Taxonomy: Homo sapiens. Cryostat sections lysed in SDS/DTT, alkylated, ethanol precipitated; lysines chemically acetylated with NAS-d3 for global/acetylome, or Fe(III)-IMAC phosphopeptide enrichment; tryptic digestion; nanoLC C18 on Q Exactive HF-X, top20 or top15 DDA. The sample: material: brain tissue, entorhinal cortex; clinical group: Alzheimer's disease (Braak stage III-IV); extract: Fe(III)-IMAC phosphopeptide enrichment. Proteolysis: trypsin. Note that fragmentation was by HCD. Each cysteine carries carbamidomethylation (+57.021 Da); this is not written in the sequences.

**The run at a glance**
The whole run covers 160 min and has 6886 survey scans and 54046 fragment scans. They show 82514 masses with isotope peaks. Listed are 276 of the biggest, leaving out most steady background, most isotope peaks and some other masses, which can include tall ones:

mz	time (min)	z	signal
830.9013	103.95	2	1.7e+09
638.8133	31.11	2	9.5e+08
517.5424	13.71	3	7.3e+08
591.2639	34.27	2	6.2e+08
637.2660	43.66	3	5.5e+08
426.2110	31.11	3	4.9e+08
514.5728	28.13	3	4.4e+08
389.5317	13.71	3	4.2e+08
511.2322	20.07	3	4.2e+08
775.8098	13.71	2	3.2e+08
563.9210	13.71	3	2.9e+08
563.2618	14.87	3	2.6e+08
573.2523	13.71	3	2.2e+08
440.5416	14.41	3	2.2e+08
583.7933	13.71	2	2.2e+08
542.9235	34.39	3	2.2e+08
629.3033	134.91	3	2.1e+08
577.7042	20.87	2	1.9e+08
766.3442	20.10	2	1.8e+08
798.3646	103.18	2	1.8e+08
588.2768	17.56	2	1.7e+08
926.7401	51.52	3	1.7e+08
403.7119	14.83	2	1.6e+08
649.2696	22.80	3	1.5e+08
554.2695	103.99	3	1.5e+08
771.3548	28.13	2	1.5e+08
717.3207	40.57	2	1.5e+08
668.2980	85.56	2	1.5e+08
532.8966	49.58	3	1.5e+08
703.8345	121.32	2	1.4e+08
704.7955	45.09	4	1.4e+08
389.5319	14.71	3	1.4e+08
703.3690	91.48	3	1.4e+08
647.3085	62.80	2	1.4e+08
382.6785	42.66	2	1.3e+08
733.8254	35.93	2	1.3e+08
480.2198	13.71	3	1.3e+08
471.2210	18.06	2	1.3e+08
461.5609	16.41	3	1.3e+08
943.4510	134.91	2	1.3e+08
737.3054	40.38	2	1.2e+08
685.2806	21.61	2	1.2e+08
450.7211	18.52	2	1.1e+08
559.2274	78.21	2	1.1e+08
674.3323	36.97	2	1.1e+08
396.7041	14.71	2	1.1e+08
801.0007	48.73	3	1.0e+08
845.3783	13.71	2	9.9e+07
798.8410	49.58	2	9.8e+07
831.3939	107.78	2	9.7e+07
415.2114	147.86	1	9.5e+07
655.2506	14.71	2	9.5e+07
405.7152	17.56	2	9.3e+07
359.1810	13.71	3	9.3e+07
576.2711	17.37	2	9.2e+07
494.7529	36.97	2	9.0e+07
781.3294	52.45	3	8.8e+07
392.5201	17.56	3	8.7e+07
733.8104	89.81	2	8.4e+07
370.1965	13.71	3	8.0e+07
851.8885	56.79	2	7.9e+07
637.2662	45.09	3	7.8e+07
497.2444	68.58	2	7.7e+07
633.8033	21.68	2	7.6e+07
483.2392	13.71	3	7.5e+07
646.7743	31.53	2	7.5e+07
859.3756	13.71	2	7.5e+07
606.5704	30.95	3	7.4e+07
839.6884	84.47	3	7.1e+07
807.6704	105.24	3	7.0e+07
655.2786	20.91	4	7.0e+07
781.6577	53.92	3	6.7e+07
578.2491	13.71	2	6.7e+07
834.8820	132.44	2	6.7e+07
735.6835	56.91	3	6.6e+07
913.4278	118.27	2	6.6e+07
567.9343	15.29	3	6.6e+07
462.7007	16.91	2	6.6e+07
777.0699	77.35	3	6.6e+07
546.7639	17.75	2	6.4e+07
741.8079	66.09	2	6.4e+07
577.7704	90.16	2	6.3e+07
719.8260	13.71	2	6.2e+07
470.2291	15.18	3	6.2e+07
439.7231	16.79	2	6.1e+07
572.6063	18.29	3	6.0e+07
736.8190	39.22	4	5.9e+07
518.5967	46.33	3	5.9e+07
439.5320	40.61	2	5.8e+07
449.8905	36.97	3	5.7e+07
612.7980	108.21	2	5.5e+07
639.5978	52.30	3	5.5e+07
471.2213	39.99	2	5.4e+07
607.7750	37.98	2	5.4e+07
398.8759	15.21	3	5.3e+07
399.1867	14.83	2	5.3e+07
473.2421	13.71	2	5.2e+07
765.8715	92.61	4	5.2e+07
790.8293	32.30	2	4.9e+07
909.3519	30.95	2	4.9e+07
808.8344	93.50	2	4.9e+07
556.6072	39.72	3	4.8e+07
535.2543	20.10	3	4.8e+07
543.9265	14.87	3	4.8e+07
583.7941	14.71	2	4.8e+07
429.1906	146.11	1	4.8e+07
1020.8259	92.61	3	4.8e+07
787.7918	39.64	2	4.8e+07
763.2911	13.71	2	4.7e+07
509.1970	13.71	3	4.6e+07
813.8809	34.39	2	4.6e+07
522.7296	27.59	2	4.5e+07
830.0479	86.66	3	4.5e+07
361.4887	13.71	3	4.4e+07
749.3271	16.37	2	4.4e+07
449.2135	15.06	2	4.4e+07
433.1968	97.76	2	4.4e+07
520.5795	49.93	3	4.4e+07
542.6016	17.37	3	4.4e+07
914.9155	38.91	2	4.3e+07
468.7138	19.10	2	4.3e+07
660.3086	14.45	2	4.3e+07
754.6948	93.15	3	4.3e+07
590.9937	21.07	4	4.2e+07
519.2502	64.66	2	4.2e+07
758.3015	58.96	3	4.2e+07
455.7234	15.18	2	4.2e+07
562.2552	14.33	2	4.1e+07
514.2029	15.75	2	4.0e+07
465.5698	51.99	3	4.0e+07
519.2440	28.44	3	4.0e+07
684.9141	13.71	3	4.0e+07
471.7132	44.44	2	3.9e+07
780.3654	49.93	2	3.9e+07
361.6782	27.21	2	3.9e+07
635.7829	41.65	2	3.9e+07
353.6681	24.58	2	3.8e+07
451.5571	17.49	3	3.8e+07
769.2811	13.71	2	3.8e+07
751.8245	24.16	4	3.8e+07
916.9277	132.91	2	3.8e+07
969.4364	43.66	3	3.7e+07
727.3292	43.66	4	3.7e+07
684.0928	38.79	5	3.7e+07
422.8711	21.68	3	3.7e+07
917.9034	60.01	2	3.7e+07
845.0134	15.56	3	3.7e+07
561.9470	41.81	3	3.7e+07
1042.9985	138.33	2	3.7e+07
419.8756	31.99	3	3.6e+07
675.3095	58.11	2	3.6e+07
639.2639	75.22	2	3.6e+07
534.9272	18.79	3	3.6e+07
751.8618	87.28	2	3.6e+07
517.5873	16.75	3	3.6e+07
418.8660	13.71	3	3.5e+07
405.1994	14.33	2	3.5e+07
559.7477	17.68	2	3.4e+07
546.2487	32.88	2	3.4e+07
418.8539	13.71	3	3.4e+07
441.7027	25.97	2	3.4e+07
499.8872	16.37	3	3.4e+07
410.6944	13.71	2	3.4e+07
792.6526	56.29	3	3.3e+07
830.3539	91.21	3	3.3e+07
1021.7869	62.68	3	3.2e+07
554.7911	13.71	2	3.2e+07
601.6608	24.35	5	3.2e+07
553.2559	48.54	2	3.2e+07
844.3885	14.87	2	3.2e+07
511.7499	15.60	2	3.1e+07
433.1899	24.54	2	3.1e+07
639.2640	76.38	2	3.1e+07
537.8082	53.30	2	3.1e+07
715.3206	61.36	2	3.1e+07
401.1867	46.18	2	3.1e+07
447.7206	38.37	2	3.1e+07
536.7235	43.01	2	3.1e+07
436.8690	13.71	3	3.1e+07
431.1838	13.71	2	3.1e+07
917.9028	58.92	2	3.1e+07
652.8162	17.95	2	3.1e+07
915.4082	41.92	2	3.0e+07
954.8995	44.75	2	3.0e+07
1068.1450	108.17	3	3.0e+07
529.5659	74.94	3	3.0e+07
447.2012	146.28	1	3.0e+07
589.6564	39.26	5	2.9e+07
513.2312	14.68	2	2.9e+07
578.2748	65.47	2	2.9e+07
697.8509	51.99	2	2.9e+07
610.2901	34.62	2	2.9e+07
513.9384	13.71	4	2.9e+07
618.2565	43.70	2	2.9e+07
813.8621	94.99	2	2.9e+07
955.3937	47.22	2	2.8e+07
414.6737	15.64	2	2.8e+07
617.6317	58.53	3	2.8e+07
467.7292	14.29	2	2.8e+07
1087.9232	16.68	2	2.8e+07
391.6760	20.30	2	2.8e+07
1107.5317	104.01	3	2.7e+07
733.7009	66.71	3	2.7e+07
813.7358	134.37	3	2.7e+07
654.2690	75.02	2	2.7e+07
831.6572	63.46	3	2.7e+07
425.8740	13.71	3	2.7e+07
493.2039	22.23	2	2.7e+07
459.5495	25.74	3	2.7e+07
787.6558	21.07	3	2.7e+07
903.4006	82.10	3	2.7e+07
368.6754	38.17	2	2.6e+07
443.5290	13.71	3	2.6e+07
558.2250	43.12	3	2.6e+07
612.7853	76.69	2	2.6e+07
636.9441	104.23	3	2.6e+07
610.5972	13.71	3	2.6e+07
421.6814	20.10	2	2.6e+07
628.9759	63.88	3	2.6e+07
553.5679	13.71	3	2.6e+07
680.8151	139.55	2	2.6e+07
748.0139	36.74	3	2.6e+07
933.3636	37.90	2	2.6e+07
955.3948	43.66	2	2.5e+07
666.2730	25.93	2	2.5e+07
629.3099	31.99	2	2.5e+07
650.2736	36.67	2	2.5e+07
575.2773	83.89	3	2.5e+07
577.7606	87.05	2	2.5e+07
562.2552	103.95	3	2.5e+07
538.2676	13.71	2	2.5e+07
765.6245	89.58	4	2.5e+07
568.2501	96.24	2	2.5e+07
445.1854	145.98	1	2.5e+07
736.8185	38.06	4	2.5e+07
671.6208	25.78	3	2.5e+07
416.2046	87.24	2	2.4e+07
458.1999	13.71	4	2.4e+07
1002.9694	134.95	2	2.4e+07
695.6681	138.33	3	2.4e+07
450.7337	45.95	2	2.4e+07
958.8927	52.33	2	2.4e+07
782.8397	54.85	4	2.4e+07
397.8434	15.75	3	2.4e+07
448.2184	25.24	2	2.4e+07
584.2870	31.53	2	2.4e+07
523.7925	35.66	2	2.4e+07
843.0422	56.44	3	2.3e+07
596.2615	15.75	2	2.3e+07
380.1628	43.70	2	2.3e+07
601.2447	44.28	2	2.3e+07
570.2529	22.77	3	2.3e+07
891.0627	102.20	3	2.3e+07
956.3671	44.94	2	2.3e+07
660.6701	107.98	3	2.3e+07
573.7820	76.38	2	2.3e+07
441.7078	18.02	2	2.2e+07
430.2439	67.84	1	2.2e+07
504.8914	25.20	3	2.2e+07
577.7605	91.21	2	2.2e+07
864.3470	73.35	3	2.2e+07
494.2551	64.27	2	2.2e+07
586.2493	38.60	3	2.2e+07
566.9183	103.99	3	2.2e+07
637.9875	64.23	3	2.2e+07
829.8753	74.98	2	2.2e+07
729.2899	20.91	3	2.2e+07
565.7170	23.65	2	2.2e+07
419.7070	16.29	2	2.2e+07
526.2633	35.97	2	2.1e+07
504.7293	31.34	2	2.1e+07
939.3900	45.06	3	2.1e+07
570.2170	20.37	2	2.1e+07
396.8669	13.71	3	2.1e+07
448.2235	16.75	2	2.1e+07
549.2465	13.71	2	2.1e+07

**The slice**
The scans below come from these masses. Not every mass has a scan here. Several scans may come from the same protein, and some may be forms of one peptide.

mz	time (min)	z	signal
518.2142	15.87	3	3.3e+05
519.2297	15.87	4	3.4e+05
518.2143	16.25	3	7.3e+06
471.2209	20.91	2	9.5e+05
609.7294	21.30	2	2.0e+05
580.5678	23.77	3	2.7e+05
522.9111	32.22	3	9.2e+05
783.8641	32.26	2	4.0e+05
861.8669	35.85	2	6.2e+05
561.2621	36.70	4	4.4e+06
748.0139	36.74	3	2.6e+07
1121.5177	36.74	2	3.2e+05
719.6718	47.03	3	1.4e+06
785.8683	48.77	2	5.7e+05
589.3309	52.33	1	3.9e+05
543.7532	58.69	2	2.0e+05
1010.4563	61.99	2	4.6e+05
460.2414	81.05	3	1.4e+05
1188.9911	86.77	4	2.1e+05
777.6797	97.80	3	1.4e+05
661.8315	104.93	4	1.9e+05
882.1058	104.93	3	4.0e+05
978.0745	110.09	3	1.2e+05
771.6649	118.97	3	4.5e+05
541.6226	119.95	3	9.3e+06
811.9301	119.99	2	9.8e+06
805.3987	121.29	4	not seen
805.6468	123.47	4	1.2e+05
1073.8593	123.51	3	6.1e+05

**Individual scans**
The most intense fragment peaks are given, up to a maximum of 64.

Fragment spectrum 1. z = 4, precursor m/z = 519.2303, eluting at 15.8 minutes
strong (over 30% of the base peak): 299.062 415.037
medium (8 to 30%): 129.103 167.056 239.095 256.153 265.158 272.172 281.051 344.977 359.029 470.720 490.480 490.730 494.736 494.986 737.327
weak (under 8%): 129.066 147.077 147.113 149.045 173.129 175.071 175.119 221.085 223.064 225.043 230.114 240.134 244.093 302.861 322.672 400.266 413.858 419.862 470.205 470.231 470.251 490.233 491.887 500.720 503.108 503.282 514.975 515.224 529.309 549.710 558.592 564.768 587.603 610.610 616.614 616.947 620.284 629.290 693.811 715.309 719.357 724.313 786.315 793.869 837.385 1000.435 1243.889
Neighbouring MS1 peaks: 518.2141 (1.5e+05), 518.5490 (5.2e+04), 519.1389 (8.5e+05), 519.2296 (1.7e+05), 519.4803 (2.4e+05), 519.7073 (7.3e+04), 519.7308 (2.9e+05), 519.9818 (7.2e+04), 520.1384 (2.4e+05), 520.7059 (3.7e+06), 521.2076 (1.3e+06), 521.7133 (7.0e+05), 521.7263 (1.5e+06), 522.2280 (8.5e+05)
Labelled peaks:
  175.119 y1 +R
  272.172 y2 +P
  400.266 y3 +K
  529.309 y4 +E
  265.158 y4++
  322.672 y5++ +D
  549.710 y9++
  786.315 y13++
  503.282 b5
  719.357 b7 +SE
  256.153 y4-H2O++
  1000.435 y9-H3PO4
  500.720 y9-H3PO4++
  564.768 y10-H3PO4++
  629.290 y11-H3PO4++
  693.811 y12-H3PO4++
  737.327 y13-H3PO4++
  793.869 y14-H3PO4++
  837.385 y15-H3PO4++
  724.313 b14-H3PO4++
  494.736 precursor-H3PO4++++
  514.975 precursor-NH3++++
  494.986 precursor-H3PO4++++ isotope
  515.224 precursor-NH3++++ isotope
Proposed sequence: KSSSISEEKGDS(ph)DDEKPR
Confidence: high, 99%
Source protein: Apoptotic chromatin condensation inducer in the nucleus (ACIN1, Q9UKV3)

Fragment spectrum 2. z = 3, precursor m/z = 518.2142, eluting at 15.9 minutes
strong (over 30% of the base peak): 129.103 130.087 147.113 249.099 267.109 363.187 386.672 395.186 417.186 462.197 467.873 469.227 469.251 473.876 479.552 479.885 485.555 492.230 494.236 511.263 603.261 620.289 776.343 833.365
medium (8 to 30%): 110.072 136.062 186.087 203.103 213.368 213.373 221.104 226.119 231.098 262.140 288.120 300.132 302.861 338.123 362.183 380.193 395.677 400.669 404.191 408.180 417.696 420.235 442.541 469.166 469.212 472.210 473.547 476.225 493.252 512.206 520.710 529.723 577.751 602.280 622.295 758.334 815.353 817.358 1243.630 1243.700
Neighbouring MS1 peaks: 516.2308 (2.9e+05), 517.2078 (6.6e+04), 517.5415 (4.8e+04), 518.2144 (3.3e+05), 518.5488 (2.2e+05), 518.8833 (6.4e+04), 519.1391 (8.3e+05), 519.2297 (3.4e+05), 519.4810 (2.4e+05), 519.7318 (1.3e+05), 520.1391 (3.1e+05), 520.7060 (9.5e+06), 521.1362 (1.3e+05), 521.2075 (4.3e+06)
Labelled peaks:
  147.113 y1 +K
  262.140 y2 +D
  363.187 y3 +T
  492.230 y4 +E
  620.289 y5 +Q
  267.109 b2 +EH
  380.193 b3 +L
  494.236 b4 +N
  622.295 b5 +Q
  129.103 y1-H2O
  130.087 y1-NH3
  602.280 y5-H2O
  603.261 y5-NH3
  776.343 y7-H3PO4
  833.365 y8-H3PO4
  417.186 y8-H3PO4++
  249.099 b2-H2O
  362.183 b3-H2O
  476.225 b4-H2O
  485.555 precursor-H3PO4+++
  512.206 precursor-H2O+++
  186.087 internal-QG
  203.103 internal-ET-CO
  231.098 internal-ET
  300.132 internal-NQG
  493.252 internal-HLNQ
  110.072 Imm-H
Proposed sequence: EHLNQGS(ph)SQETDK
Confidence: medium, 80%
Could also be: EHLNQGSS(ph)QETDK - very low, 15%
Localization is not certain.
Source protein: Secretogranin-2 (SCG2, P13521)

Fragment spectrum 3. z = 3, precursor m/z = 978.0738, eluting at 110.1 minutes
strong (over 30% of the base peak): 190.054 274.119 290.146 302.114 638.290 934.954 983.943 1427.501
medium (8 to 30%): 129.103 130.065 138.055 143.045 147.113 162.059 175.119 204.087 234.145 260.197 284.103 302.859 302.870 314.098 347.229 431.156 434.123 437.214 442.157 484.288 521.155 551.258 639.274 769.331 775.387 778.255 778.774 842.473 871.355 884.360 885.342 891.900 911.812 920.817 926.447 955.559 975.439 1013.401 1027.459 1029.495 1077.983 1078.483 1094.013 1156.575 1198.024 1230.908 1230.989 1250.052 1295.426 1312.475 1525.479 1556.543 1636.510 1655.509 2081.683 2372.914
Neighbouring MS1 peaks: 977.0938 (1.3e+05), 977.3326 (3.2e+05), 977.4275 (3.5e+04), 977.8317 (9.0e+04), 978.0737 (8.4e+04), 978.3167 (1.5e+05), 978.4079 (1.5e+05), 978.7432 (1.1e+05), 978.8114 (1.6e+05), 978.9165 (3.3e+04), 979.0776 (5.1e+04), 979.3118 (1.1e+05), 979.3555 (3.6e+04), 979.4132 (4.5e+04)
Labelled peaks:
  147.113 y1 +K
  234.145 y2 +S
  347.229 y3 +L
  484.288 y4 +H
  842.473 y8
  955.559 y9 +L
  891.900 y16++
  983.943 y18++ +PS
  1027.459 y19++ +S
  1077.983 y20++ +T
  1250.052 y23++ +SQE
  190.054 b1 +(ac)-M(ox)
  434.123 b3 +ED
  521.155 b4 +S
  778.255 b6 +QE
  129.103 y1-H2O
  934.954 y18-H3PO4++
  1198.024 y22-NH3++
  162.059 a1
  1078.483 y20++ isotope
Proposed sequence: (ac)-M(ox)EDSQETSPSSNNSS(ph)EELSSALHLSK
Confidence: low, 50%
Could also be: (ac)-M(ox)EDSQETSPSSNNS(ph)SEELSSALHLSK - very low, 30%; (ac)-M(ox)EDSQETSPSS(ph)NNSSEELSSALHLSK - very low, 15%
Localization is not certain.
Source protein: N-terminal EF-hand calcium-binding protein 1 (NECAB1, Q8N987)

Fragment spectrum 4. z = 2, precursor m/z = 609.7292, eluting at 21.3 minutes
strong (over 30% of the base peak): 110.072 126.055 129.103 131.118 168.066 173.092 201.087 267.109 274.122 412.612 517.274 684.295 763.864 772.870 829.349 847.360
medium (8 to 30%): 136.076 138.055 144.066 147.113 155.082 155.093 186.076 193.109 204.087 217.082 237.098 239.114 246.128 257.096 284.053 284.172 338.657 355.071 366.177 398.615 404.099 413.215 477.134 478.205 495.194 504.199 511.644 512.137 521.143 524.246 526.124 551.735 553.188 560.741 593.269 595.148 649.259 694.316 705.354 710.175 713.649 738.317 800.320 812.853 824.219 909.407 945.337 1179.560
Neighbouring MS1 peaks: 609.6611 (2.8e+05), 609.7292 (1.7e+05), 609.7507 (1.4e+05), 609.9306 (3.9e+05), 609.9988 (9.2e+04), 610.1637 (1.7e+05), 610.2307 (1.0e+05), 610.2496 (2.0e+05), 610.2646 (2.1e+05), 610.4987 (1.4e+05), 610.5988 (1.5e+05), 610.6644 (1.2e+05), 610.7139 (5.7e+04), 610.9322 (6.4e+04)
Labelled peaks:
  147.113 y1 +K
  413.215 y3 +HE
  945.337 y7
  553.188 y8++ +C
  274.122 b2 +LC
  129.103 y1-H2O
  684.295 y6-H3PO4
  847.360 y7-H3PO4
  504.199 y8-H3PO4++
  246.128 a2
  560.741 precursor-H3PO4++
  110.072 Imm-H
  136.076 Imm-Y
Proposed sequence: LCYSS(ph)DHEK
Confidence: low, 50%
Could also be: LCYS(ph)SDHEK - low, 45%
Localization is not certain.
Source protein: Glutathione S-transferase Mu 3 (GSTM3, P21266)

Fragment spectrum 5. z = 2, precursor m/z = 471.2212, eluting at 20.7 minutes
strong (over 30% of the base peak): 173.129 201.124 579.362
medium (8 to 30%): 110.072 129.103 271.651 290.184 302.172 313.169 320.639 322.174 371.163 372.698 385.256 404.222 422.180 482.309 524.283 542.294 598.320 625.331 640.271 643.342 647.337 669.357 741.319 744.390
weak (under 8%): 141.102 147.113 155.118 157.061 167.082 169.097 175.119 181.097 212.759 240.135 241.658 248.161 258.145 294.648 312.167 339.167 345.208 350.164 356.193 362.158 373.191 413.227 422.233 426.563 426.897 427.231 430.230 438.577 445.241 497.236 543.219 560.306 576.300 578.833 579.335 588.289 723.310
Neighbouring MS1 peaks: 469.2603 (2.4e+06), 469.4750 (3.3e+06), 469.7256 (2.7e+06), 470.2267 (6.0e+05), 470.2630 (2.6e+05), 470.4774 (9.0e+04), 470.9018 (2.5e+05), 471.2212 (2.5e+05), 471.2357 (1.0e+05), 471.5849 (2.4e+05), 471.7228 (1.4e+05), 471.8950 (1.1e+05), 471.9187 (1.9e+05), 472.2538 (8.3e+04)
Labelled peaks:
  147.113 y1 +K
  543.219 y5
  640.271 y6 +P
  320.639 y6++
  741.319 y7 +T
  371.163 y7++
  201.124 b2 +TV
  302.172 b3 +T
  129.103 y1-H2O
  445.241 y5-H3PO4
  542.294 y6-H3PO4
  271.651 y6-H3PO4++
  643.342 y7-H3PO4
  723.310 y7-H2O
  322.174 y7-H3PO4++
  362.158 y7-H2O++
  173.129 a2
  422.233 precursor-H3PO4++
  141.102 internal-PA-CO
  169.097 internal-PA
Proposed sequence: TVTPASS(ph)AK
Confidence: low, 60%
Could also be: TVTPAS(ph)SAK - low, 40%
Localization is not certain.
Source protein: Dihydropyrimidinase-related protein 2 (DPYSL2, Q16555)
Further peaks fit a co-eluting peptide: KTEAPAAPAAQETK, charge 3, m/z 471.58; its peaks: y2 248.161, b4 430.230, y5 576.300, b6 598.320, y6 647.337, b7 669.357, y7 744.390

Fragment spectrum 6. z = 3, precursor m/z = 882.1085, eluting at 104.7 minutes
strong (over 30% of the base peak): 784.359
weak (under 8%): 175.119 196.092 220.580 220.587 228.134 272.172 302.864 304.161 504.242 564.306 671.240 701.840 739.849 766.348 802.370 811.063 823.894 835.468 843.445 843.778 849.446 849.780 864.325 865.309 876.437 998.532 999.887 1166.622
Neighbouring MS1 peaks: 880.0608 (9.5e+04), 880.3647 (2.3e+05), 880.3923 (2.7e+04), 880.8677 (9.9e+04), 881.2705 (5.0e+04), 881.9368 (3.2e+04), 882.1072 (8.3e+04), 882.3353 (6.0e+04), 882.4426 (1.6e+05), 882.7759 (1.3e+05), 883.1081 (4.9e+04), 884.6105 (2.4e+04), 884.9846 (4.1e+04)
Labelled peaks:
  175.119 y1 +R
  564.306 y9++
  739.849 y12++ +PSS(ph)
  823.894 y14++ +PA
  835.468 b7
  998.532 b8 +Y
  1166.622 b10 +PA
  849.446 precursor-H3PO4+++
  876.437 precursor-NH3+++
  849.780 precursor-H3PO4+++ isotope
Proposed sequence: LTIQEHLYPAPSS(ph)PEKEQLLDR
Confidence: low, 45%
Could also be: LTIQEHLYPAPS(ph)SPEKEQLLDR - very low, 10%; none of these - low, 45%
Localization is not certain.
Source protein: Protein FAM171A1 (FAM171A1, Q5VUB5), if the peptide is right

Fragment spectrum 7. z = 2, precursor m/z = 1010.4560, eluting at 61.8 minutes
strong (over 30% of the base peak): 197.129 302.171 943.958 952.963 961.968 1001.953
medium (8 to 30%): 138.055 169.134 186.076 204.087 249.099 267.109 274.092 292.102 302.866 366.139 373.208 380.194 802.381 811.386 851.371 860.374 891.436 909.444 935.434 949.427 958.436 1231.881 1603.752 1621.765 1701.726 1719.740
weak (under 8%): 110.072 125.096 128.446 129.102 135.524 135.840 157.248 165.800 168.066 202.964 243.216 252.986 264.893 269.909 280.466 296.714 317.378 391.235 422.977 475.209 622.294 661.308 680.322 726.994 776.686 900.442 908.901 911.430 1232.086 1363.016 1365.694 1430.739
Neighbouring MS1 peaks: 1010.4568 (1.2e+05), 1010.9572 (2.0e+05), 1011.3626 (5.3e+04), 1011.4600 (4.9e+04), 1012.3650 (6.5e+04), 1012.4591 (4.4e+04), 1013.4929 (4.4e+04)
Labelled peaks:
  302.171 y3 +PVS
  373.208 y4 +A
  267.109 b2 +EH
  380.194 b3 +L
  622.294 b5 +NQ
  249.099 b2-H2O
  661.308 b6-H2O
  1701.726 b15-NH3
  949.427 b17-NH3++
  110.072 Imm-H
Proposed sequence: EHLNQGSSQET(ph)DKLAPVS
Confidence: very low, 25%
Could also be: EHLNQGSS(ph)QETDKLAPVS - very low, 20%; EHLNQGS(ph)SQETDKLAPVS - very low, 20%; none of these - very low, 35%
Localization is not certain.
Source protein: Secretogranin-2 (SCG2, P13521), if the peptide is right

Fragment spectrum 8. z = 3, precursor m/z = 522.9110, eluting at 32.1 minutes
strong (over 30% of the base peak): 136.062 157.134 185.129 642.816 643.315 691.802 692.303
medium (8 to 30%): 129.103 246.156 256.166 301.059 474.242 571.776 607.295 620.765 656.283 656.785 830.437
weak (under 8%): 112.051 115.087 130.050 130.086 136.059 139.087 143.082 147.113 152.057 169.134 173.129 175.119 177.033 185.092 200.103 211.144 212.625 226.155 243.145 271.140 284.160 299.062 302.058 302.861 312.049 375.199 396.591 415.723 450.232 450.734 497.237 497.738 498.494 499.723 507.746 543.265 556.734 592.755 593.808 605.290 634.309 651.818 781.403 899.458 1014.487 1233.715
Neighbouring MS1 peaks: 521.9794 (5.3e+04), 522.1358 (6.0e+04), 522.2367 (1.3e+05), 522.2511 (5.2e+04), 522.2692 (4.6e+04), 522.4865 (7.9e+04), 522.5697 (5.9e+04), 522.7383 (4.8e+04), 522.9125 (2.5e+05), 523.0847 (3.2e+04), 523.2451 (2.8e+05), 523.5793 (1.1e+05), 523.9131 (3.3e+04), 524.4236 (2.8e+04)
Labelled peaks:
  175.119 y1 +R
  246.156 y2 +A
  375.199 y3 +E
  605.290 y5 +TE
  830.437 y7 +PK
  415.723 y7++
  556.734 y9++ +DS(ph)
  620.765 y11++ +GA
  656.283 y12++ +A
  691.802 y13++ +A
  185.129 b2 +AL
  256.166 b3 +A
  899.458 y8-H3PO4
  450.232 y8-H3PO4++
  1014.487 y9-H3PO4
  507.746 y9-H3PO4++
  543.265 y10-H3PO4++
  571.776 y11-H3PO4++
  607.295 y12-H3PO4++
  642.816 y13-H3PO4++
  157.134 a2
  115.087 internal-AA-CO
  143.082 internal-AA
  200.103 internal-AAG
  226.155 internal-PK
  271.140 internal-AAGA
  450.734 y8-H3PO4++ isotope
  643.315 y13-H3PO4++ isotope
  656.785 y12++ isotope
  692.303 y13++ isotope
Proposed sequence: ALAAGADS(ph)PKTEEAR
Confidence: high, 99%
Source protein: TBC1 domain family member 10B (TBC1D10B, Q4KMP7)

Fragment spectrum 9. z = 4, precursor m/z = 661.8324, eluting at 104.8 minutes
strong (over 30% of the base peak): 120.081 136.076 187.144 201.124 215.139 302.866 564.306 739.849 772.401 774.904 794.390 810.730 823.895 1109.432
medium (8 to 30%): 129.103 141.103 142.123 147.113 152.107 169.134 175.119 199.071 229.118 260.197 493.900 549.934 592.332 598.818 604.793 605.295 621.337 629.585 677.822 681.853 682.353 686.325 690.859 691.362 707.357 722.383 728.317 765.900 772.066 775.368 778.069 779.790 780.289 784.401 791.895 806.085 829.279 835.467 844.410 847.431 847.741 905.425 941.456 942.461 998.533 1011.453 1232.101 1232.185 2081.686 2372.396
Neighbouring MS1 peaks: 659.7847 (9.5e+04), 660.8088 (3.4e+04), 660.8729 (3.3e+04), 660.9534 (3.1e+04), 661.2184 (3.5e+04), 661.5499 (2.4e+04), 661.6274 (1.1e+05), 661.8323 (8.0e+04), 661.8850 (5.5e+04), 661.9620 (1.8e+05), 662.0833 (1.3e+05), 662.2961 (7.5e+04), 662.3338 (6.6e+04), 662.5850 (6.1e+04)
Labelled peaks:
  175.119 y1 +R
  564.306 y9++
  739.849 y12++ +PSS(ph)
  775.368 y13++ +A
  823.895 y14++ +P
  905.425 y15++ +Y
  810.730 y20+++
  844.410 y21+++ +T
  215.139 b2 +LT
  722.383 b6
  835.467 b7 +L
  998.533 b8 +Y
  598.818 y10-H3PO4++
  690.859 y12-H3PO4++
  774.904 y14-H3PO4++
  187.144 a2
  136.076 Imm-Y
Proposed sequence: LTIQEHLYPAPSS(ph)PEKEQLLDR
Confidence: fairly high, 90%
Source protein: Protein FAM171A1 (FAM171A1, Q5VUB5)

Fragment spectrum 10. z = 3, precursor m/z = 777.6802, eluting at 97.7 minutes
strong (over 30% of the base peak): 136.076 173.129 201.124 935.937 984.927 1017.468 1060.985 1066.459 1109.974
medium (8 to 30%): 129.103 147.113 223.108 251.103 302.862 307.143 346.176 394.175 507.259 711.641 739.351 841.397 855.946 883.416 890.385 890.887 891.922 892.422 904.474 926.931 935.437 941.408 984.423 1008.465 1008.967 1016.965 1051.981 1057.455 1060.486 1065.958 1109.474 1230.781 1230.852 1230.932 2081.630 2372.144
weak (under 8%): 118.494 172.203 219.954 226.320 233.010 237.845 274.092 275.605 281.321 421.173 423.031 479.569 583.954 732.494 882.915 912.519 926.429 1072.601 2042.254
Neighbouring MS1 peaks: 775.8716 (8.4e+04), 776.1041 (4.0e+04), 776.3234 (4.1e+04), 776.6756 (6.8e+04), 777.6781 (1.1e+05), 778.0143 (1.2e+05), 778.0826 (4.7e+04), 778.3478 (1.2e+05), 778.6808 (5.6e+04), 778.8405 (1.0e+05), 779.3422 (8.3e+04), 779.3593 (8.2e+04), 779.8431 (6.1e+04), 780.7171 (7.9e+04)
Labelled peaks:
  147.113 y1 +K
  307.143 y2 +C
  394.175 y3 +S
  507.259 y4 +L
  890.385 y14++
  984.423 y16++ +ST
  1065.958 y17++ +Y
  1109.474 y18++ +S
  201.124 b2 +LS
  129.103 y1-H2O
  841.397 y14-H3PO4++
  891.922 y15-H3PO4++
  935.437 y16-H3PO4++
  1016.965 y17-H3PO4++
  1060.486 y18-H3PO4++
  346.176 b3-H2O
  173.129 a2
  136.076 Imm-Y
  890.887 y14++ isotope
  935.937 y16-H3PO4++ isotope
  1017.468 y17-H3PO4++ isotope
  1060.985 y18-H3PO4++ isotope
Proposed sequence: LSYSTSQEFSS(ph)REELLSCK
Confidence: low, 45%
Could also be: LSYSTSQEFS(ph)SREELLSCK - low, 40%; LSYSTS(ph)QEFSSREELLSCK - very low, 10%
Localization is not certain.
Source protein: Protein FAM171A1 (FAM171A1, Q5VUB5)

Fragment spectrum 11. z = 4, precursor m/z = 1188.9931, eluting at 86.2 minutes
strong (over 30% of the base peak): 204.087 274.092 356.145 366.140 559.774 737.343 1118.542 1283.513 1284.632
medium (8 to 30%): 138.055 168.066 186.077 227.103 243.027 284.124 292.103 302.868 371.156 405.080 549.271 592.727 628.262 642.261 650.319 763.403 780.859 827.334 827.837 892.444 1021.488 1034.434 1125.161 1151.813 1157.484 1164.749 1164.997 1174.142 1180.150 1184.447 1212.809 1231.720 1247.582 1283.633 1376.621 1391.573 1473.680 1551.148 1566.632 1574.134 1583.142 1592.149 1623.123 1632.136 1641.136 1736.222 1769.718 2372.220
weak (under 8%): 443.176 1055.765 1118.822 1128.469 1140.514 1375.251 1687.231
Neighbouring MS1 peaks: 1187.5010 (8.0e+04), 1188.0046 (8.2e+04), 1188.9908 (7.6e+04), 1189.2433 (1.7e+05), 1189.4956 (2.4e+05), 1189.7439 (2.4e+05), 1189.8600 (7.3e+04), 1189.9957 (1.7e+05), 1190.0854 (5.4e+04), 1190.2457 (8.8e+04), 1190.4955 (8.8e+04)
Labelled peaks:
  549.271 y4
  650.319 y5 +T
  763.403 y6 +I
  892.444 y7 +E
  1021.488 y8 +E
  1118.542 y9 +P
  559.774 y9++
  1247.582 y10 +E
  1376.621 y11 +E
  1473.680 y12 +P
  737.343 y12++
  780.859 y13++ +S
  1157.484 y31+++
  1184.447 b12
  592.727 b12++
  1283.513 b13 +V
  642.261 b13++
  1566.632 b16 +PAD
  1632.136 b32-NH3++
  227.103 internal-PE
  284.124 internal-PAD
  356.145 internal-PEE
  443.176 internal-SPEE
Proposed sequence: GGGDEESGEHTQVPADS(ph)PDSQEEQKGESSASSPEEPEEITCLEK
Confidence: fairly high, 90%

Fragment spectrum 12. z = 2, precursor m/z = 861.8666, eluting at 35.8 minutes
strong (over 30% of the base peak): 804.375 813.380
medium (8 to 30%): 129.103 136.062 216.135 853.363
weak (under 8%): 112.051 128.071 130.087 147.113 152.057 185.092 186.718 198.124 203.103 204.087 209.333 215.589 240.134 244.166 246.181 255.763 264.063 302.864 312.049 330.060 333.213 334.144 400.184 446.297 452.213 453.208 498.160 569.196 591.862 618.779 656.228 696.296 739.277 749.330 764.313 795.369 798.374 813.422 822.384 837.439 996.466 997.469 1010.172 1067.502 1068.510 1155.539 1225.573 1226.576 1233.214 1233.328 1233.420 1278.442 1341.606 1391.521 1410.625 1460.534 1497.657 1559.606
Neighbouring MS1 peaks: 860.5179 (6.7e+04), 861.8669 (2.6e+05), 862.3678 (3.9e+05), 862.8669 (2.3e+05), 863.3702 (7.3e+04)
Labelled peaks:
  147.113 y1 +K
  246.181 y2 +V
  333.213 y3 +S
  446.297 y4 +I
  996.466 y9
  1067.502 y10 +A
  1225.573 y12 +AS
  216.135 b2 +KS
  498.160 b4 +S(ph)D
  569.196 b5 +A
  656.228 b6 +S
  739.277 b14++
  129.103 y1-H2O
  130.087 y1-NH3
  198.124 b2-H2O
  400.184 b4-H3PO4
  1460.534 b14-NH3
  1559.606 b15-NH3
  1068.510 y10 isotope
Proposed sequence: KSS(ph)DASACSSSEISVK
Confidence: medium, 75%
Could also be: KS(ph)SDASACSSSEISVK - very low, 25%
Localization is not certain.
Source protein: Isoform 5 of cAMP-dependent protein kinase catalytic subunit beta (PRKACB, P22694-5)

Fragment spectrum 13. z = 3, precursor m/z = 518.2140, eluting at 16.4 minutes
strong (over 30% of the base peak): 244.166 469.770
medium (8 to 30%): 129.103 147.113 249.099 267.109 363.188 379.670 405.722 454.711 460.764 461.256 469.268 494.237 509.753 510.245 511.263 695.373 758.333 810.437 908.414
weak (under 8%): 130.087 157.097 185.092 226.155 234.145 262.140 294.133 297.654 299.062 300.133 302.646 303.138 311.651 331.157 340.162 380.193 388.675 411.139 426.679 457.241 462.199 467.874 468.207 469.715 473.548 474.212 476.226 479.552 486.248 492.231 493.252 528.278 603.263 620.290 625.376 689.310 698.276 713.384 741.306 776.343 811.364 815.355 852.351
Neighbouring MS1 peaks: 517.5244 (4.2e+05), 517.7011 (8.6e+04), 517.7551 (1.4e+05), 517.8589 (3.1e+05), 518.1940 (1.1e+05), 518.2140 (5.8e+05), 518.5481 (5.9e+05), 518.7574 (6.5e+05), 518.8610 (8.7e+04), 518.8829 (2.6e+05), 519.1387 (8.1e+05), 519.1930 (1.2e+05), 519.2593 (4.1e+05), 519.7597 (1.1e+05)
Labelled peaks:
  147.113 y1 +K
  262.140 y2 +D
  363.188 y3 +T
  492.231 y4 +E
  620.290 y5 +Q
  267.109 b2 +EH
  380.193 b3 +L
  494.237 b4 +N
  311.651 b5++ +Q
  340.162 b6++ +G
  129.103 y1-H2O
  130.087 y1-NH3
  603.263 y5-NH3
  689.310 y6-H3PO4
  776.343 y7-H3PO4
  388.675 y7-H3PO4++
  249.099 b2-H2O
  476.226 b4-H2O
  302.646 b5-H2O++
  303.138 b5-NH3++
  331.157 b6-H2O++
Proposed sequence: EHLNQGSS(ph)QETDK
Confidence: medium, 70%
Could also be: EHLNQGS(ph)SQETDK - very low, 25%
Localization is not certain.
Source protein: Secretogranin-2 (SCG2, P13521)

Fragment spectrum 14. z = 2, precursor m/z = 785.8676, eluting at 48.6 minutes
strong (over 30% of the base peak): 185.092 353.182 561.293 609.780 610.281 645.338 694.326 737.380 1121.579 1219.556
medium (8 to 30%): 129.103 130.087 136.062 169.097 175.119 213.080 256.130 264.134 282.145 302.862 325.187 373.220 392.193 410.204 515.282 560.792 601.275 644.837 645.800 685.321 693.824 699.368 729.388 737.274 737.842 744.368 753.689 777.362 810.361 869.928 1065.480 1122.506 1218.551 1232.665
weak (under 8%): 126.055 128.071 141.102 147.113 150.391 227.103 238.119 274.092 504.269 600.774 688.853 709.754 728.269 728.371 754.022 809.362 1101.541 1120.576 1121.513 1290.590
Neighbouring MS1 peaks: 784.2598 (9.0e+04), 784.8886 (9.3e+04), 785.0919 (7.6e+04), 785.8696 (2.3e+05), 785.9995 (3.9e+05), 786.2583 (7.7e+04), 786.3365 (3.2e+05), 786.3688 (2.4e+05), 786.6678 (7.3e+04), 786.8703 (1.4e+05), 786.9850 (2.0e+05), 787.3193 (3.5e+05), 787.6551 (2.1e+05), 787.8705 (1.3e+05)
Labelled peaks:
  175.119 y1 +R
  373.220 y3 +PT
  729.388 y7
  1218.551 y12
  609.780 y12++
  693.824 y14++ +PA
  185.092 b2 +PS
  282.145 b3 +P
  353.182 b4 +A
  1120.576 y12-H3PO4
  560.792 y12-H3PO4++
  600.774 y12-H2O++
  644.837 y14-H3PO4++
  264.134 b3-H2O
  744.368 b9-H3PO4
  325.187 a4
  238.119 internal-SPA-H2O
  256.130 internal-SPA
Proposed sequence: PSPAPGPGT(ph)PTGTPTR
Confidence: medium, 80%
Could also be: PSPAPGPGTPTGT(ph)PTR - very low, 5%
Localization is not certain.
Source protein: TBC1 domain family member 10B (TBC1D10B, Q4KMP7)

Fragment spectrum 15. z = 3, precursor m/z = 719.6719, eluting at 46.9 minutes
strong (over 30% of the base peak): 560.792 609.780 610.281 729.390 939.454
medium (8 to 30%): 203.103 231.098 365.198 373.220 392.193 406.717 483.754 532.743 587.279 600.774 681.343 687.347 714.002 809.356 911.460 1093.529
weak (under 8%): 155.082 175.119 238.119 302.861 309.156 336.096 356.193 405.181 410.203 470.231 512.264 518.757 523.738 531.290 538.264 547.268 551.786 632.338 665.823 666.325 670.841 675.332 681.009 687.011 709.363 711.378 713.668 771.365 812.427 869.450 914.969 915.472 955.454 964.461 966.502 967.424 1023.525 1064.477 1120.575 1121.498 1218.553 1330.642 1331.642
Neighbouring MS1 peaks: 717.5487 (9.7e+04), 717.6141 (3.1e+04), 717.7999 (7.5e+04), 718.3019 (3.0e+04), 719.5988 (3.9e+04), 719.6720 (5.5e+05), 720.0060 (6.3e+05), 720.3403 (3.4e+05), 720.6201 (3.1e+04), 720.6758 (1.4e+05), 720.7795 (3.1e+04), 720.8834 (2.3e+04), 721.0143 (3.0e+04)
Labelled peaks:
  175.119 y1 +R
  373.220 y3 +PT
  531.290 y5 +GT
  632.338 y6 +T
  729.390 y7 +P
  365.198 y7++
  967.424 y9 +GT(ph)
  1064.477 y10 +P
  532.743 y10++
  1121.498 y11 +G
  1218.553 y12 +P
  609.780 y12++
  231.098 b2 +TE
  587.279 b5 +EAR
  771.365 b7 +PS
  939.454 b9 +PA
  470.231 b9++
  518.757 b10++ +P
  1093.529 b11 +G
  547.268 b11++
  356.193 y3-NH3
  711.378 y7-H2O
  812.427 y8-H3PO4
  406.717 y8-H3PO4++
  869.450 y9-H3PO4
  966.502 y10-H3PO4
  483.754 y10-H3PO4++
  523.738 y10-H2O++
  1023.525 y11-H3PO4
  512.264 y11-H3PO4++
  1120.575 y12-H3PO4
  560.792 y12-H3PO4++
  600.774 y12-H2O++
  914.969 y19-H3PO4++
  666.325 b6-H2O
  538.264 b11-H2O++
  1330.642 b14-H3PO4
  665.823 b14-H3PO4++
  203.103 a2
  911.460 a9
  687.011 precursor-H3PO4+++
  713.668 precursor-H2O+++
  714.002 precursor-NH3+++
  155.082 internal-PG
  309.156 internal-PGPG
  336.096 internal-PGT(ph)
  610.281 y12++ isotope
  915.472 y19-H3PO4++ isotope
  1331.642 b14-H3PO4 isotope
Proposed sequence: TEEARPSPAPGPGT(ph)PTGTPTR
Confidence: high, 99%
Source protein: TBC1 domain family member 10B (TBC1D10B, Q4KMP7)

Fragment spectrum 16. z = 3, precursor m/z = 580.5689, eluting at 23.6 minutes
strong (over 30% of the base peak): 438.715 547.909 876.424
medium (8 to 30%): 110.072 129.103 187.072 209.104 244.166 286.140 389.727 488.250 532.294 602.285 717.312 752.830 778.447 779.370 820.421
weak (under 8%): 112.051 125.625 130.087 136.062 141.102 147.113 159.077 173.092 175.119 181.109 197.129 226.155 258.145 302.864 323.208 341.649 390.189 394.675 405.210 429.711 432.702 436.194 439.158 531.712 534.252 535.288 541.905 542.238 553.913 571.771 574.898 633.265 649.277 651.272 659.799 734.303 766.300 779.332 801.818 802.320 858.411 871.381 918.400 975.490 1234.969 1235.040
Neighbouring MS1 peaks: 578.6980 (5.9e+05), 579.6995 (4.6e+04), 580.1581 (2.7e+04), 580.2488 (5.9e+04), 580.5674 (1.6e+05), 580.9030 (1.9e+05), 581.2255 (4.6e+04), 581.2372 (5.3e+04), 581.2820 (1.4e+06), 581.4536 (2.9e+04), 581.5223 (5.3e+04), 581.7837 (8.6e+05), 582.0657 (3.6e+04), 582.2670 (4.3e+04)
Labelled peaks:
  175.119 y1 +R
  405.210 y3 +TE
  534.252 y4 +E
  649.277 y5 +D
  651.272 y10++
  766.300 y12++ +DD
  801.818 y13++ +A
  209.104 b2 +HA
  439.158 b4 +DD
  341.649 b6++ +SR
  602.285 y10-H3PO4++
  659.799 y11-H3PO4++
  717.312 y12-H3PO4++
  752.830 y13-H3PO4++
  432.702 b8-H3PO4++
  734.303 b13-H3PO4++
  181.109 a2
  547.909 precursor-H3PO4+++
  110.072 Imm-H
  802.320 y13++ isotope
Proposed sequence: HADDSRIS(ph)EDETER
Confidence: fairly high, 90%
Could also be: HADDS(ph)RISEDETER - very low, 10%
Localization is not certain.
Source protein: Apoptotic chromatin condensation inducer in the nucleus (ACIN1, Q9UKV3)

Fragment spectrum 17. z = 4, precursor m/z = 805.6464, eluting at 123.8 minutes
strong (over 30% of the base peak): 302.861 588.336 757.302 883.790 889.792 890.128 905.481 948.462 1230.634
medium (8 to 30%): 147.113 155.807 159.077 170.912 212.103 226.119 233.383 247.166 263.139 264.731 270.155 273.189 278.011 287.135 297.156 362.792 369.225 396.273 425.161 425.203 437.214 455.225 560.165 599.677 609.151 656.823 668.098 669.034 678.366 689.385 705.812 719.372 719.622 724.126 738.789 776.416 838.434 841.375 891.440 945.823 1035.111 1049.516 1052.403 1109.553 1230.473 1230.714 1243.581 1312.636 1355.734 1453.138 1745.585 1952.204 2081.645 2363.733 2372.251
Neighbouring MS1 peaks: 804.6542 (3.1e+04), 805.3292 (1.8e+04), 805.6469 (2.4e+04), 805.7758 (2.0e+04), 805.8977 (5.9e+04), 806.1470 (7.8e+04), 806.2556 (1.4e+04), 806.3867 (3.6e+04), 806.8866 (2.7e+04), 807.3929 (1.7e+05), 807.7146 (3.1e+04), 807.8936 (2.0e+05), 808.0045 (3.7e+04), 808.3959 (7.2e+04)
Labelled peaks:
  147.113 y1 +K
  588.336 y6
  689.385 y7 +T
  776.416 y8 +S
  891.440 y9 +N(deam)
  948.462 y10 +G
  705.812 y14++
  159.077 b2 +AS
  287.135 b4 +AG
  455.225 b6 +PA
  905.481 b20++
  1312.636 y14-H3PO4
  656.823 y14-H3PO4++
  1109.553 y23-H3PO4++
  212.103 b3-H2O
  437.214 b6-H2O
  226.119 internal-AGP
  297.156 internal-AGPA
Proposed sequence: ASAGPAPGPVVTAEGLHPSLPSPT(ph)GN(deam)STPLGSSK
Confidence: fairly high, 90%
Source protein: TBC1 domain family member 10B (TBC1D10B, Q4KMP7)

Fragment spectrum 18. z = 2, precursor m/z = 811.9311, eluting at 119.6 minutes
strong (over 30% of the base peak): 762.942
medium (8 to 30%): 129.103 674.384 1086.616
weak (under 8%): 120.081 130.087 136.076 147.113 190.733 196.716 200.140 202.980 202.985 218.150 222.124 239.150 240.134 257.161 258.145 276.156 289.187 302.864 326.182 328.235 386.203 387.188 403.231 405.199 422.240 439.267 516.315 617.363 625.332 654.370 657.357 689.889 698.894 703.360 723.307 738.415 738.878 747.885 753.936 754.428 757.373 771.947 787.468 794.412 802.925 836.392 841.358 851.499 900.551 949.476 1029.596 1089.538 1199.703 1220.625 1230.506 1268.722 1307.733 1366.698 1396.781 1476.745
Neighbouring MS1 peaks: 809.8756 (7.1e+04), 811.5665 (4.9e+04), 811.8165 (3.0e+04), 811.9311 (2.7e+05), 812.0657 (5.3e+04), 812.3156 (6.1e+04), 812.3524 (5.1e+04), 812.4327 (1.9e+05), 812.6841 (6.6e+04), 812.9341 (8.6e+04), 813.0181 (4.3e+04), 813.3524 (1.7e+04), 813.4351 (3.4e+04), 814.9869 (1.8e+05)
Labelled peaks:
  147.113 y1 +K
  218.150 y2 +A
  289.187 y3 +A
  403.231 y4 +N
  516.315 y5 +L
  617.363 y6 +T
  674.384 y7 +G
  787.468 y8 +I
  900.551 y9 +L
  1029.596 y10 +E
  1086.616 y11 +G
  1199.703 y12 +L
  1366.698 y13 +S(ph)
  747.885 y14++ +Q
  257.161 b2 +KQ
  723.307 b6
  836.392 b7 +L
  949.476 b8 +I
  1220.625 b11 +GTL
  703.360 b13++ +NA
  1476.745 b14 +A
  738.878 b14++
  129.103 y1-H2O
  130.087 y1-NH3
  200.140 y2-H2O
  386.203 y4-NH3
  657.357 y7-NH3
  1268.722 y13-H3PO4
  1396.781 y14-H3PO4
  698.894 y14-H3PO4++
  239.150 b2-H2O
  240.134 b2-NH3
  326.182 b3-H3PO4
  439.267 b4-H3PO4
  625.332 b6-H3PO4
  738.415 b7-H3PO4
  851.499 b8-H3PO4
  1089.538 b10-H2O
  1307.733 b13-H3PO4
  654.370 b13-H3PO4++
  689.889 b14-H3PO4++
  762.942 precursor-H3PO4++
  802.925 precursor-H2O++
Proposed sequence: KQS(ph)LGELIGTLNAAK
Confidence: high, 99%
Source protein: Triosephosphate isomerase (TPI1, P60174)

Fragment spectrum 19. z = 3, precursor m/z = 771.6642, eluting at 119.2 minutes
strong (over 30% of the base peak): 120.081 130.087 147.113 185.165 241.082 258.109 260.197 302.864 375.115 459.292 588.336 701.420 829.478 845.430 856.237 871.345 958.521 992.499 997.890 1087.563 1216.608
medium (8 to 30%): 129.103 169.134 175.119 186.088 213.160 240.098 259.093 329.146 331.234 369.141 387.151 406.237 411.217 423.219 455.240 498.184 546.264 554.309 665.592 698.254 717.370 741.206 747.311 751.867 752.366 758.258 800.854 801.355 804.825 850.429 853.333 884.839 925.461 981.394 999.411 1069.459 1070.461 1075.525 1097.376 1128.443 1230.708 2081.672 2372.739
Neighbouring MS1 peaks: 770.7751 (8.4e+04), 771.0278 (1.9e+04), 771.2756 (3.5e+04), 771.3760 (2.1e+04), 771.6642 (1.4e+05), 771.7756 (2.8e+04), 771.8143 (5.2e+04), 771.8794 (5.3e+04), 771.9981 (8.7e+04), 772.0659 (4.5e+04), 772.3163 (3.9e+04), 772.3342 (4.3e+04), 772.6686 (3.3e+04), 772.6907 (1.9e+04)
Labelled peaks:
  147.113 y1 +K
  260.197 y2 +I
  331.234 y3 +A
  459.292 y4 +Q
  588.336 y5 +E
  701.420 y6 +I
  829.478 y7 +Q
  958.521 y8 +E
  1087.563 y9 +E
  1216.608 y10 +E
  186.088 b2 +GQ
  741.206 b7
  856.237 b8 +D
  1097.376 b10 +LQ
  129.103 y1-H2O
  130.087 y1-NH3
  406.237 y7-H2O++
  758.258 b8-H3PO4
  871.345 b9-H3PO4
  999.411 b10-H3PO4
  1128.443 b11-H3PO4
  240.098 internal-QE-H2O
  241.082 internal-EE-H2O
  258.109 internal-QE
  259.093 internal-EE
  329.146 internal-EQA
  369.141 internal-QEE-H2O
  387.151 internal-QEE
Proposed sequence: GQGS(ph)SEDDLQEEEQIEQAIK
Confidence: low, 50%
Could also be: GQGSS(ph)EDDLQEEEQIEQAIK - low, 50%
Localization is not certain.
Source protein: Secretogranin-2 (SCG2, P13521)

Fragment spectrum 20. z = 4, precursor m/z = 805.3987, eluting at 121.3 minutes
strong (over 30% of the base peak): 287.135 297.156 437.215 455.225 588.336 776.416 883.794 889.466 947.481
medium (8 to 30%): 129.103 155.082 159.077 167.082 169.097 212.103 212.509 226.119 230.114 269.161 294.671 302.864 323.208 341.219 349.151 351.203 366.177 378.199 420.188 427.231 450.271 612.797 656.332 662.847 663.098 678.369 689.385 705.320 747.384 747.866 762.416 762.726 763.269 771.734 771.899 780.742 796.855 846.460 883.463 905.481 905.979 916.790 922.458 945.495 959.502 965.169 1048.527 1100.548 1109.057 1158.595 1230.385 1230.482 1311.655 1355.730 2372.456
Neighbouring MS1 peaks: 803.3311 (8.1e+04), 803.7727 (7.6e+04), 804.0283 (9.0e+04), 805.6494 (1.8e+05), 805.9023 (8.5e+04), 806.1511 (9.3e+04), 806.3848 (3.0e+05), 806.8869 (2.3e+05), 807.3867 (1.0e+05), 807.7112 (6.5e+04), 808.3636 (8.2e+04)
Compared with scan 17, the neutral mass is about 0.99 Da lighter. Recurring here: that scan's b2, b4, b6, b20++, y6, y7 and y8. Shifted by that mass, divided by the ion's charge: that scan's y10 to 947.481, y14++ to 705.320.
Labelled peaks:
  378.199 y4
  588.336 y6 +PL
  294.671 y6++
  689.385 y7 +T
  776.416 y8 +S
  947.481 y10 +GN
  1048.527 y11 +T
  705.320 y14++ +PS(ph)P
  159.077 b2 +AS
  230.114 b3 +A
  287.135 b4 +G
  455.225 b6 +PA
  905.481 b20++
  129.103 y1-H2O
  1311.655 y14-H3PO4
  656.332 y14-H3PO4++
  1109.057 y23-H3PO4++
  1158.595 y24-H3PO4++
  212.103 b3-H2O
  366.177 b5-H2O
  437.215 b6-H2O
  427.231 a6
  155.082 internal-GP
  169.097 internal-PA
  226.119 internal-AGP
  297.156 internal-AGPA
  351.203 internal-PGPV
  450.271 internal-PGPVV
  905.979 b20++ isotope
Proposed sequence: ASAGPAPGPVVTAEGLHPSLPS(ph)PTGNSTPLGSSK
Confidence: fairly high, 90%
Source protein: TBC1 domain family member 10B (TBC1D10B, Q4KMP7)

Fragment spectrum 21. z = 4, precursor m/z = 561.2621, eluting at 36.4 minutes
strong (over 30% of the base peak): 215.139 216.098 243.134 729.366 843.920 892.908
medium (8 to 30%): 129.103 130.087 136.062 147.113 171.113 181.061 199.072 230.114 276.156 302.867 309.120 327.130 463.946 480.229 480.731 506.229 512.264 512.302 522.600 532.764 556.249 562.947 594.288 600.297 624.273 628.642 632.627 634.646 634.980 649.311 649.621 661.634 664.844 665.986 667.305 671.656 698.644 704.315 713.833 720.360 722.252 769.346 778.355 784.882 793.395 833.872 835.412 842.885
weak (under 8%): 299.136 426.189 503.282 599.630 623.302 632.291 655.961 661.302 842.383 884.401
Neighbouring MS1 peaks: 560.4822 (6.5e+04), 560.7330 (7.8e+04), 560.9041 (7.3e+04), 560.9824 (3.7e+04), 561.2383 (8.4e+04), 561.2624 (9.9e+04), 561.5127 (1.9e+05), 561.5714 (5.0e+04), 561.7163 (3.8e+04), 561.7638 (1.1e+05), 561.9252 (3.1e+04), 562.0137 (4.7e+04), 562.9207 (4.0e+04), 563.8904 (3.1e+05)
Labelled peaks:
  147.113 y1 +K
  276.156 y2 +E
  503.282 y4 +NI
  649.311 y10++
  713.833 y11++ +E
  778.355 y12++ +E
  842.383 y13++ +Q
  892.908 y14++ +T
  667.305 y16+++ +SQ
  243.134 b2 +IE
  129.103 y1-H2O
  130.087 y1-NH3
  664.844 y11-H3PO4++
  729.366 y12-H3PO4++
  769.346 y12-H2O++
  793.395 y13-H3PO4++
  833.872 y13-NH3++
  843.920 y14-H3PO4++
  884.401 y14-NH3++
  215.139 a2
  216.098 internal-SQ
  230.114 internal-QT
  842.885 y13++ isotope
Proposed sequence: IESQTQEEVRDS(ph)KENIEK
Confidence: high, 99%
Source protein: Secretogranin-2 (SCG2, P13521)

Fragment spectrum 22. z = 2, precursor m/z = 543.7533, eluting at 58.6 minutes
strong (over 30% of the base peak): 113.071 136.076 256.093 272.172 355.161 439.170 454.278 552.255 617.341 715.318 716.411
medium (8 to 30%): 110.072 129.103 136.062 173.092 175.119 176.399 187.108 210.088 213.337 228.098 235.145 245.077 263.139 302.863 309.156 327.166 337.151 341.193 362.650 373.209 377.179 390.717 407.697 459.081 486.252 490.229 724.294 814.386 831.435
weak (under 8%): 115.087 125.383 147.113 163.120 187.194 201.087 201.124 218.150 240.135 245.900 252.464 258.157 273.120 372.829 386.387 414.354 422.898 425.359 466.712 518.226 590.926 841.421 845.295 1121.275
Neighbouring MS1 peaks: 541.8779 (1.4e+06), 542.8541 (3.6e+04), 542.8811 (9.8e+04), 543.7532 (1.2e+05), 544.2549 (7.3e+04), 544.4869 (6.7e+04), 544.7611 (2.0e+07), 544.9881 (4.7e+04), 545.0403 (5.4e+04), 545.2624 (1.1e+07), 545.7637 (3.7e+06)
Labelled peaks:
  175.119 y1 +R
  272.172 y2 +P
  439.170 y3 +S(ph)
  552.255 y4 +L
  715.318 y5 +Y
  173.092 b2 +AT
  341.193 y3-H3PO4
  454.278 y4-H3PO4
  617.341 y5-H3PO4
  355.161 b4-NH3
  518.226 b5-NH3
  136.076 Imm-Y
Proposed sequence: ATAQYLS(ph)PR
Confidence: high, 99%
Source protein: Serine/threonine-protein kinase 11-interacting protein (STK11IP, Q8N1F8)

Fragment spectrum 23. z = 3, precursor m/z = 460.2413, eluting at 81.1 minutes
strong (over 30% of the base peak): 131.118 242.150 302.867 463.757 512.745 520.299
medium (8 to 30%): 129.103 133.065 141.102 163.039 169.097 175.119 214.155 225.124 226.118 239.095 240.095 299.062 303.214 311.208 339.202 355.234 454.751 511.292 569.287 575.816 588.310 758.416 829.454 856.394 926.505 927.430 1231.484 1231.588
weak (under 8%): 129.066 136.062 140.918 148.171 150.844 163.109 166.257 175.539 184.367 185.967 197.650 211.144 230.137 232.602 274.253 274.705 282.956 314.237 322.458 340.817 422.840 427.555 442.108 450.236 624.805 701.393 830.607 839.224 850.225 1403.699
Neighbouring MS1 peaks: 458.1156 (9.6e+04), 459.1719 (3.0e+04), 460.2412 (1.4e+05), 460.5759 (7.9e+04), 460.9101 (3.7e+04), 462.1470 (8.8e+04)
Labelled peaks:
  175.119 y1 +R
  303.214 y2 +K
  856.394 y7
  927.430 y8 +A
  512.745 y9++ +P
  569.287 y10++ +L
  242.150 b2 +LQ
  355.234 b3 +L
  230.137 y4-H3PO4++
  588.310 y5-H3PO4
  701.393 y6-H3PO4
  758.416 y7-H3PO4
  829.454 y8-H3PO4
  926.505 y9-H3PO4
  463.757 y9-H3PO4++
  520.299 y10-H3PO4++
  624.805 y11-NH3++
  225.124 b2-NH3
  214.155 a2
  129.066 internal-AG
  141.102 internal-PA-CO
  169.097 internal-PA
  211.144 internal-LP
  226.118 internal-PAG
  339.202 internal-QLP
Proposed sequence: LQLPAGLESS(ph)KR
Confidence: low, 55%
Could also be: LQLPAGLES(ph)SKR - low, 45%
Localization is not certain.
Source protein: Protein FAM171A1 (FAM171A1, Q5VUB5)

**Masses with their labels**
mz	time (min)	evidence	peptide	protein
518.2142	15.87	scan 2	EHLNQGS(ph)SQETDK (site uncertain)	SCG2
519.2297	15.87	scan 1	KSSSISEEKGDS(ph)DDEKPR	ACIN1
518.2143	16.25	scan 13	EHLNQGSS(ph)QETDK (site uncertain)	SCG2
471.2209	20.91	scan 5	TVTPASS(ph)AK (site uncertain)	DPYSL2
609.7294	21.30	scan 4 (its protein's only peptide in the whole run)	LCYSS(ph)DHEK (site uncertain)	GSTM3 (rests on one peptide)
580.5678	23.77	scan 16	HADDSRIS(ph)EDETER (site uncertain)	ACIN1
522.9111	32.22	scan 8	ALAAGADS(ph)PKTEEAR	TBC1D10B
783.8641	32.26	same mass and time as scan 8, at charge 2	ALAAGADS(ph)PKTEEAR	TBC1D10B
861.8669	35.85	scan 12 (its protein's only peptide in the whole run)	KSS(ph)DASACSSSEISVK (site uncertain)	PRKACB (rests on one peptide)
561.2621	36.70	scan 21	IESQTQEEVRDS(ph)KENIEK	SCG2
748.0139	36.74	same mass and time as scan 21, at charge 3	IESQTQEEVRDS(ph)KENIEK	SCG2
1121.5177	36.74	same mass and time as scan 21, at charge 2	IESQTQEEVRDS(ph)KENIEK	SCG2
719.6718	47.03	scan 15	TEEARPSPAPGPGT(ph)PTGTPTR	TBC1D10B
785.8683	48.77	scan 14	PSPAPGPGT(ph)PTGTPTR (site uncertain)	TBC1D10B
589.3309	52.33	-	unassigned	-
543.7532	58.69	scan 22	ATAQYLS(ph)PR	STK11IP
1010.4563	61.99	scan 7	EHLNQGSSQET(ph)DKLAPVS (only a guess)	SCG2, if the peptide is right
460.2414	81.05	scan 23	LQLPAGLESS(ph)KR (site uncertain)	FAM171A1
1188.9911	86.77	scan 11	GGGDEESGEHTQVPADS(ph)PDSQEEQKGESSASSPEEPEEITCLEK	-
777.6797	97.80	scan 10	LSYSTSQEFSS(ph)REELLSCK (site uncertain)	FAM171A1
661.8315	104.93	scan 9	LTIQEHLYPAPSS(ph)PEKEQLLDR	FAM171A1
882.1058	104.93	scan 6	LTIQEHLYPAPSS(ph)PEKEQLLDR (only a guess)	FAM171A1, if the peptide is right
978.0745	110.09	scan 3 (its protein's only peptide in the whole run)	(ac)-M(ox)EDSQETSPSSNNSS(ph)EELSSALHLSK (site uncertain)	NECAB1 (rests on one peptide)
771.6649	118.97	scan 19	GQGS(ph)SEDDLQEEEQIEQAIK (site uncertain)	SCG2
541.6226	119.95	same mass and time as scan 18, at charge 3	KQS(ph)LGELIGTLNAAK	TPI1
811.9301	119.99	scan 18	KQS(ph)LGELIGTLNAAK	TPI1
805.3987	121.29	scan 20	ASAGPAPGPVVTAEGLHPSLPS(ph)PTGNSTPLGSSK	TBC1D10B
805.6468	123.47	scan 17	ASAGPAPGPVVTAEGLHPSLPSPT(ph)GN(deam)STPLGSSK	TBC1D10B
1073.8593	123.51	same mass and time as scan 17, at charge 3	ASAGPAPGPVVTAEGLHPSLPSPT(ph)GN(deam)STPLGSSK	TBC1D10B

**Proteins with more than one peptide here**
- Scans 1 and 16: 2 peptides of Apoptotic chromatin condensation inducer in the nucleus (ACIN1, Q9UKV3). These scans cover residues 205-222 and 891-904 of its 1341 residues.
- Scans 2, 13, 19 and 21: 3 peptides of Secretogranin-2 (SCG2, P13521). These scans cover residues 257-274 and 529-561 of its 617 residues. Scan 7 may belong here too.
- Scans 8, 14, 15, 17 and 20: 4 peptides of TBC1 domain family member 10B (TBC1D10B, Q4KMP7). These scans cover residues 125-155 and 686-719 of its 808 residues.
- Scans 9, 10 and 23: 3 peptides of Protein FAM171A1 (FAM171A1, Q5VUB5). These scans cover residues 342-353, 417-435 and 513-534 of its 890 residues. Scan 6 may belong here too.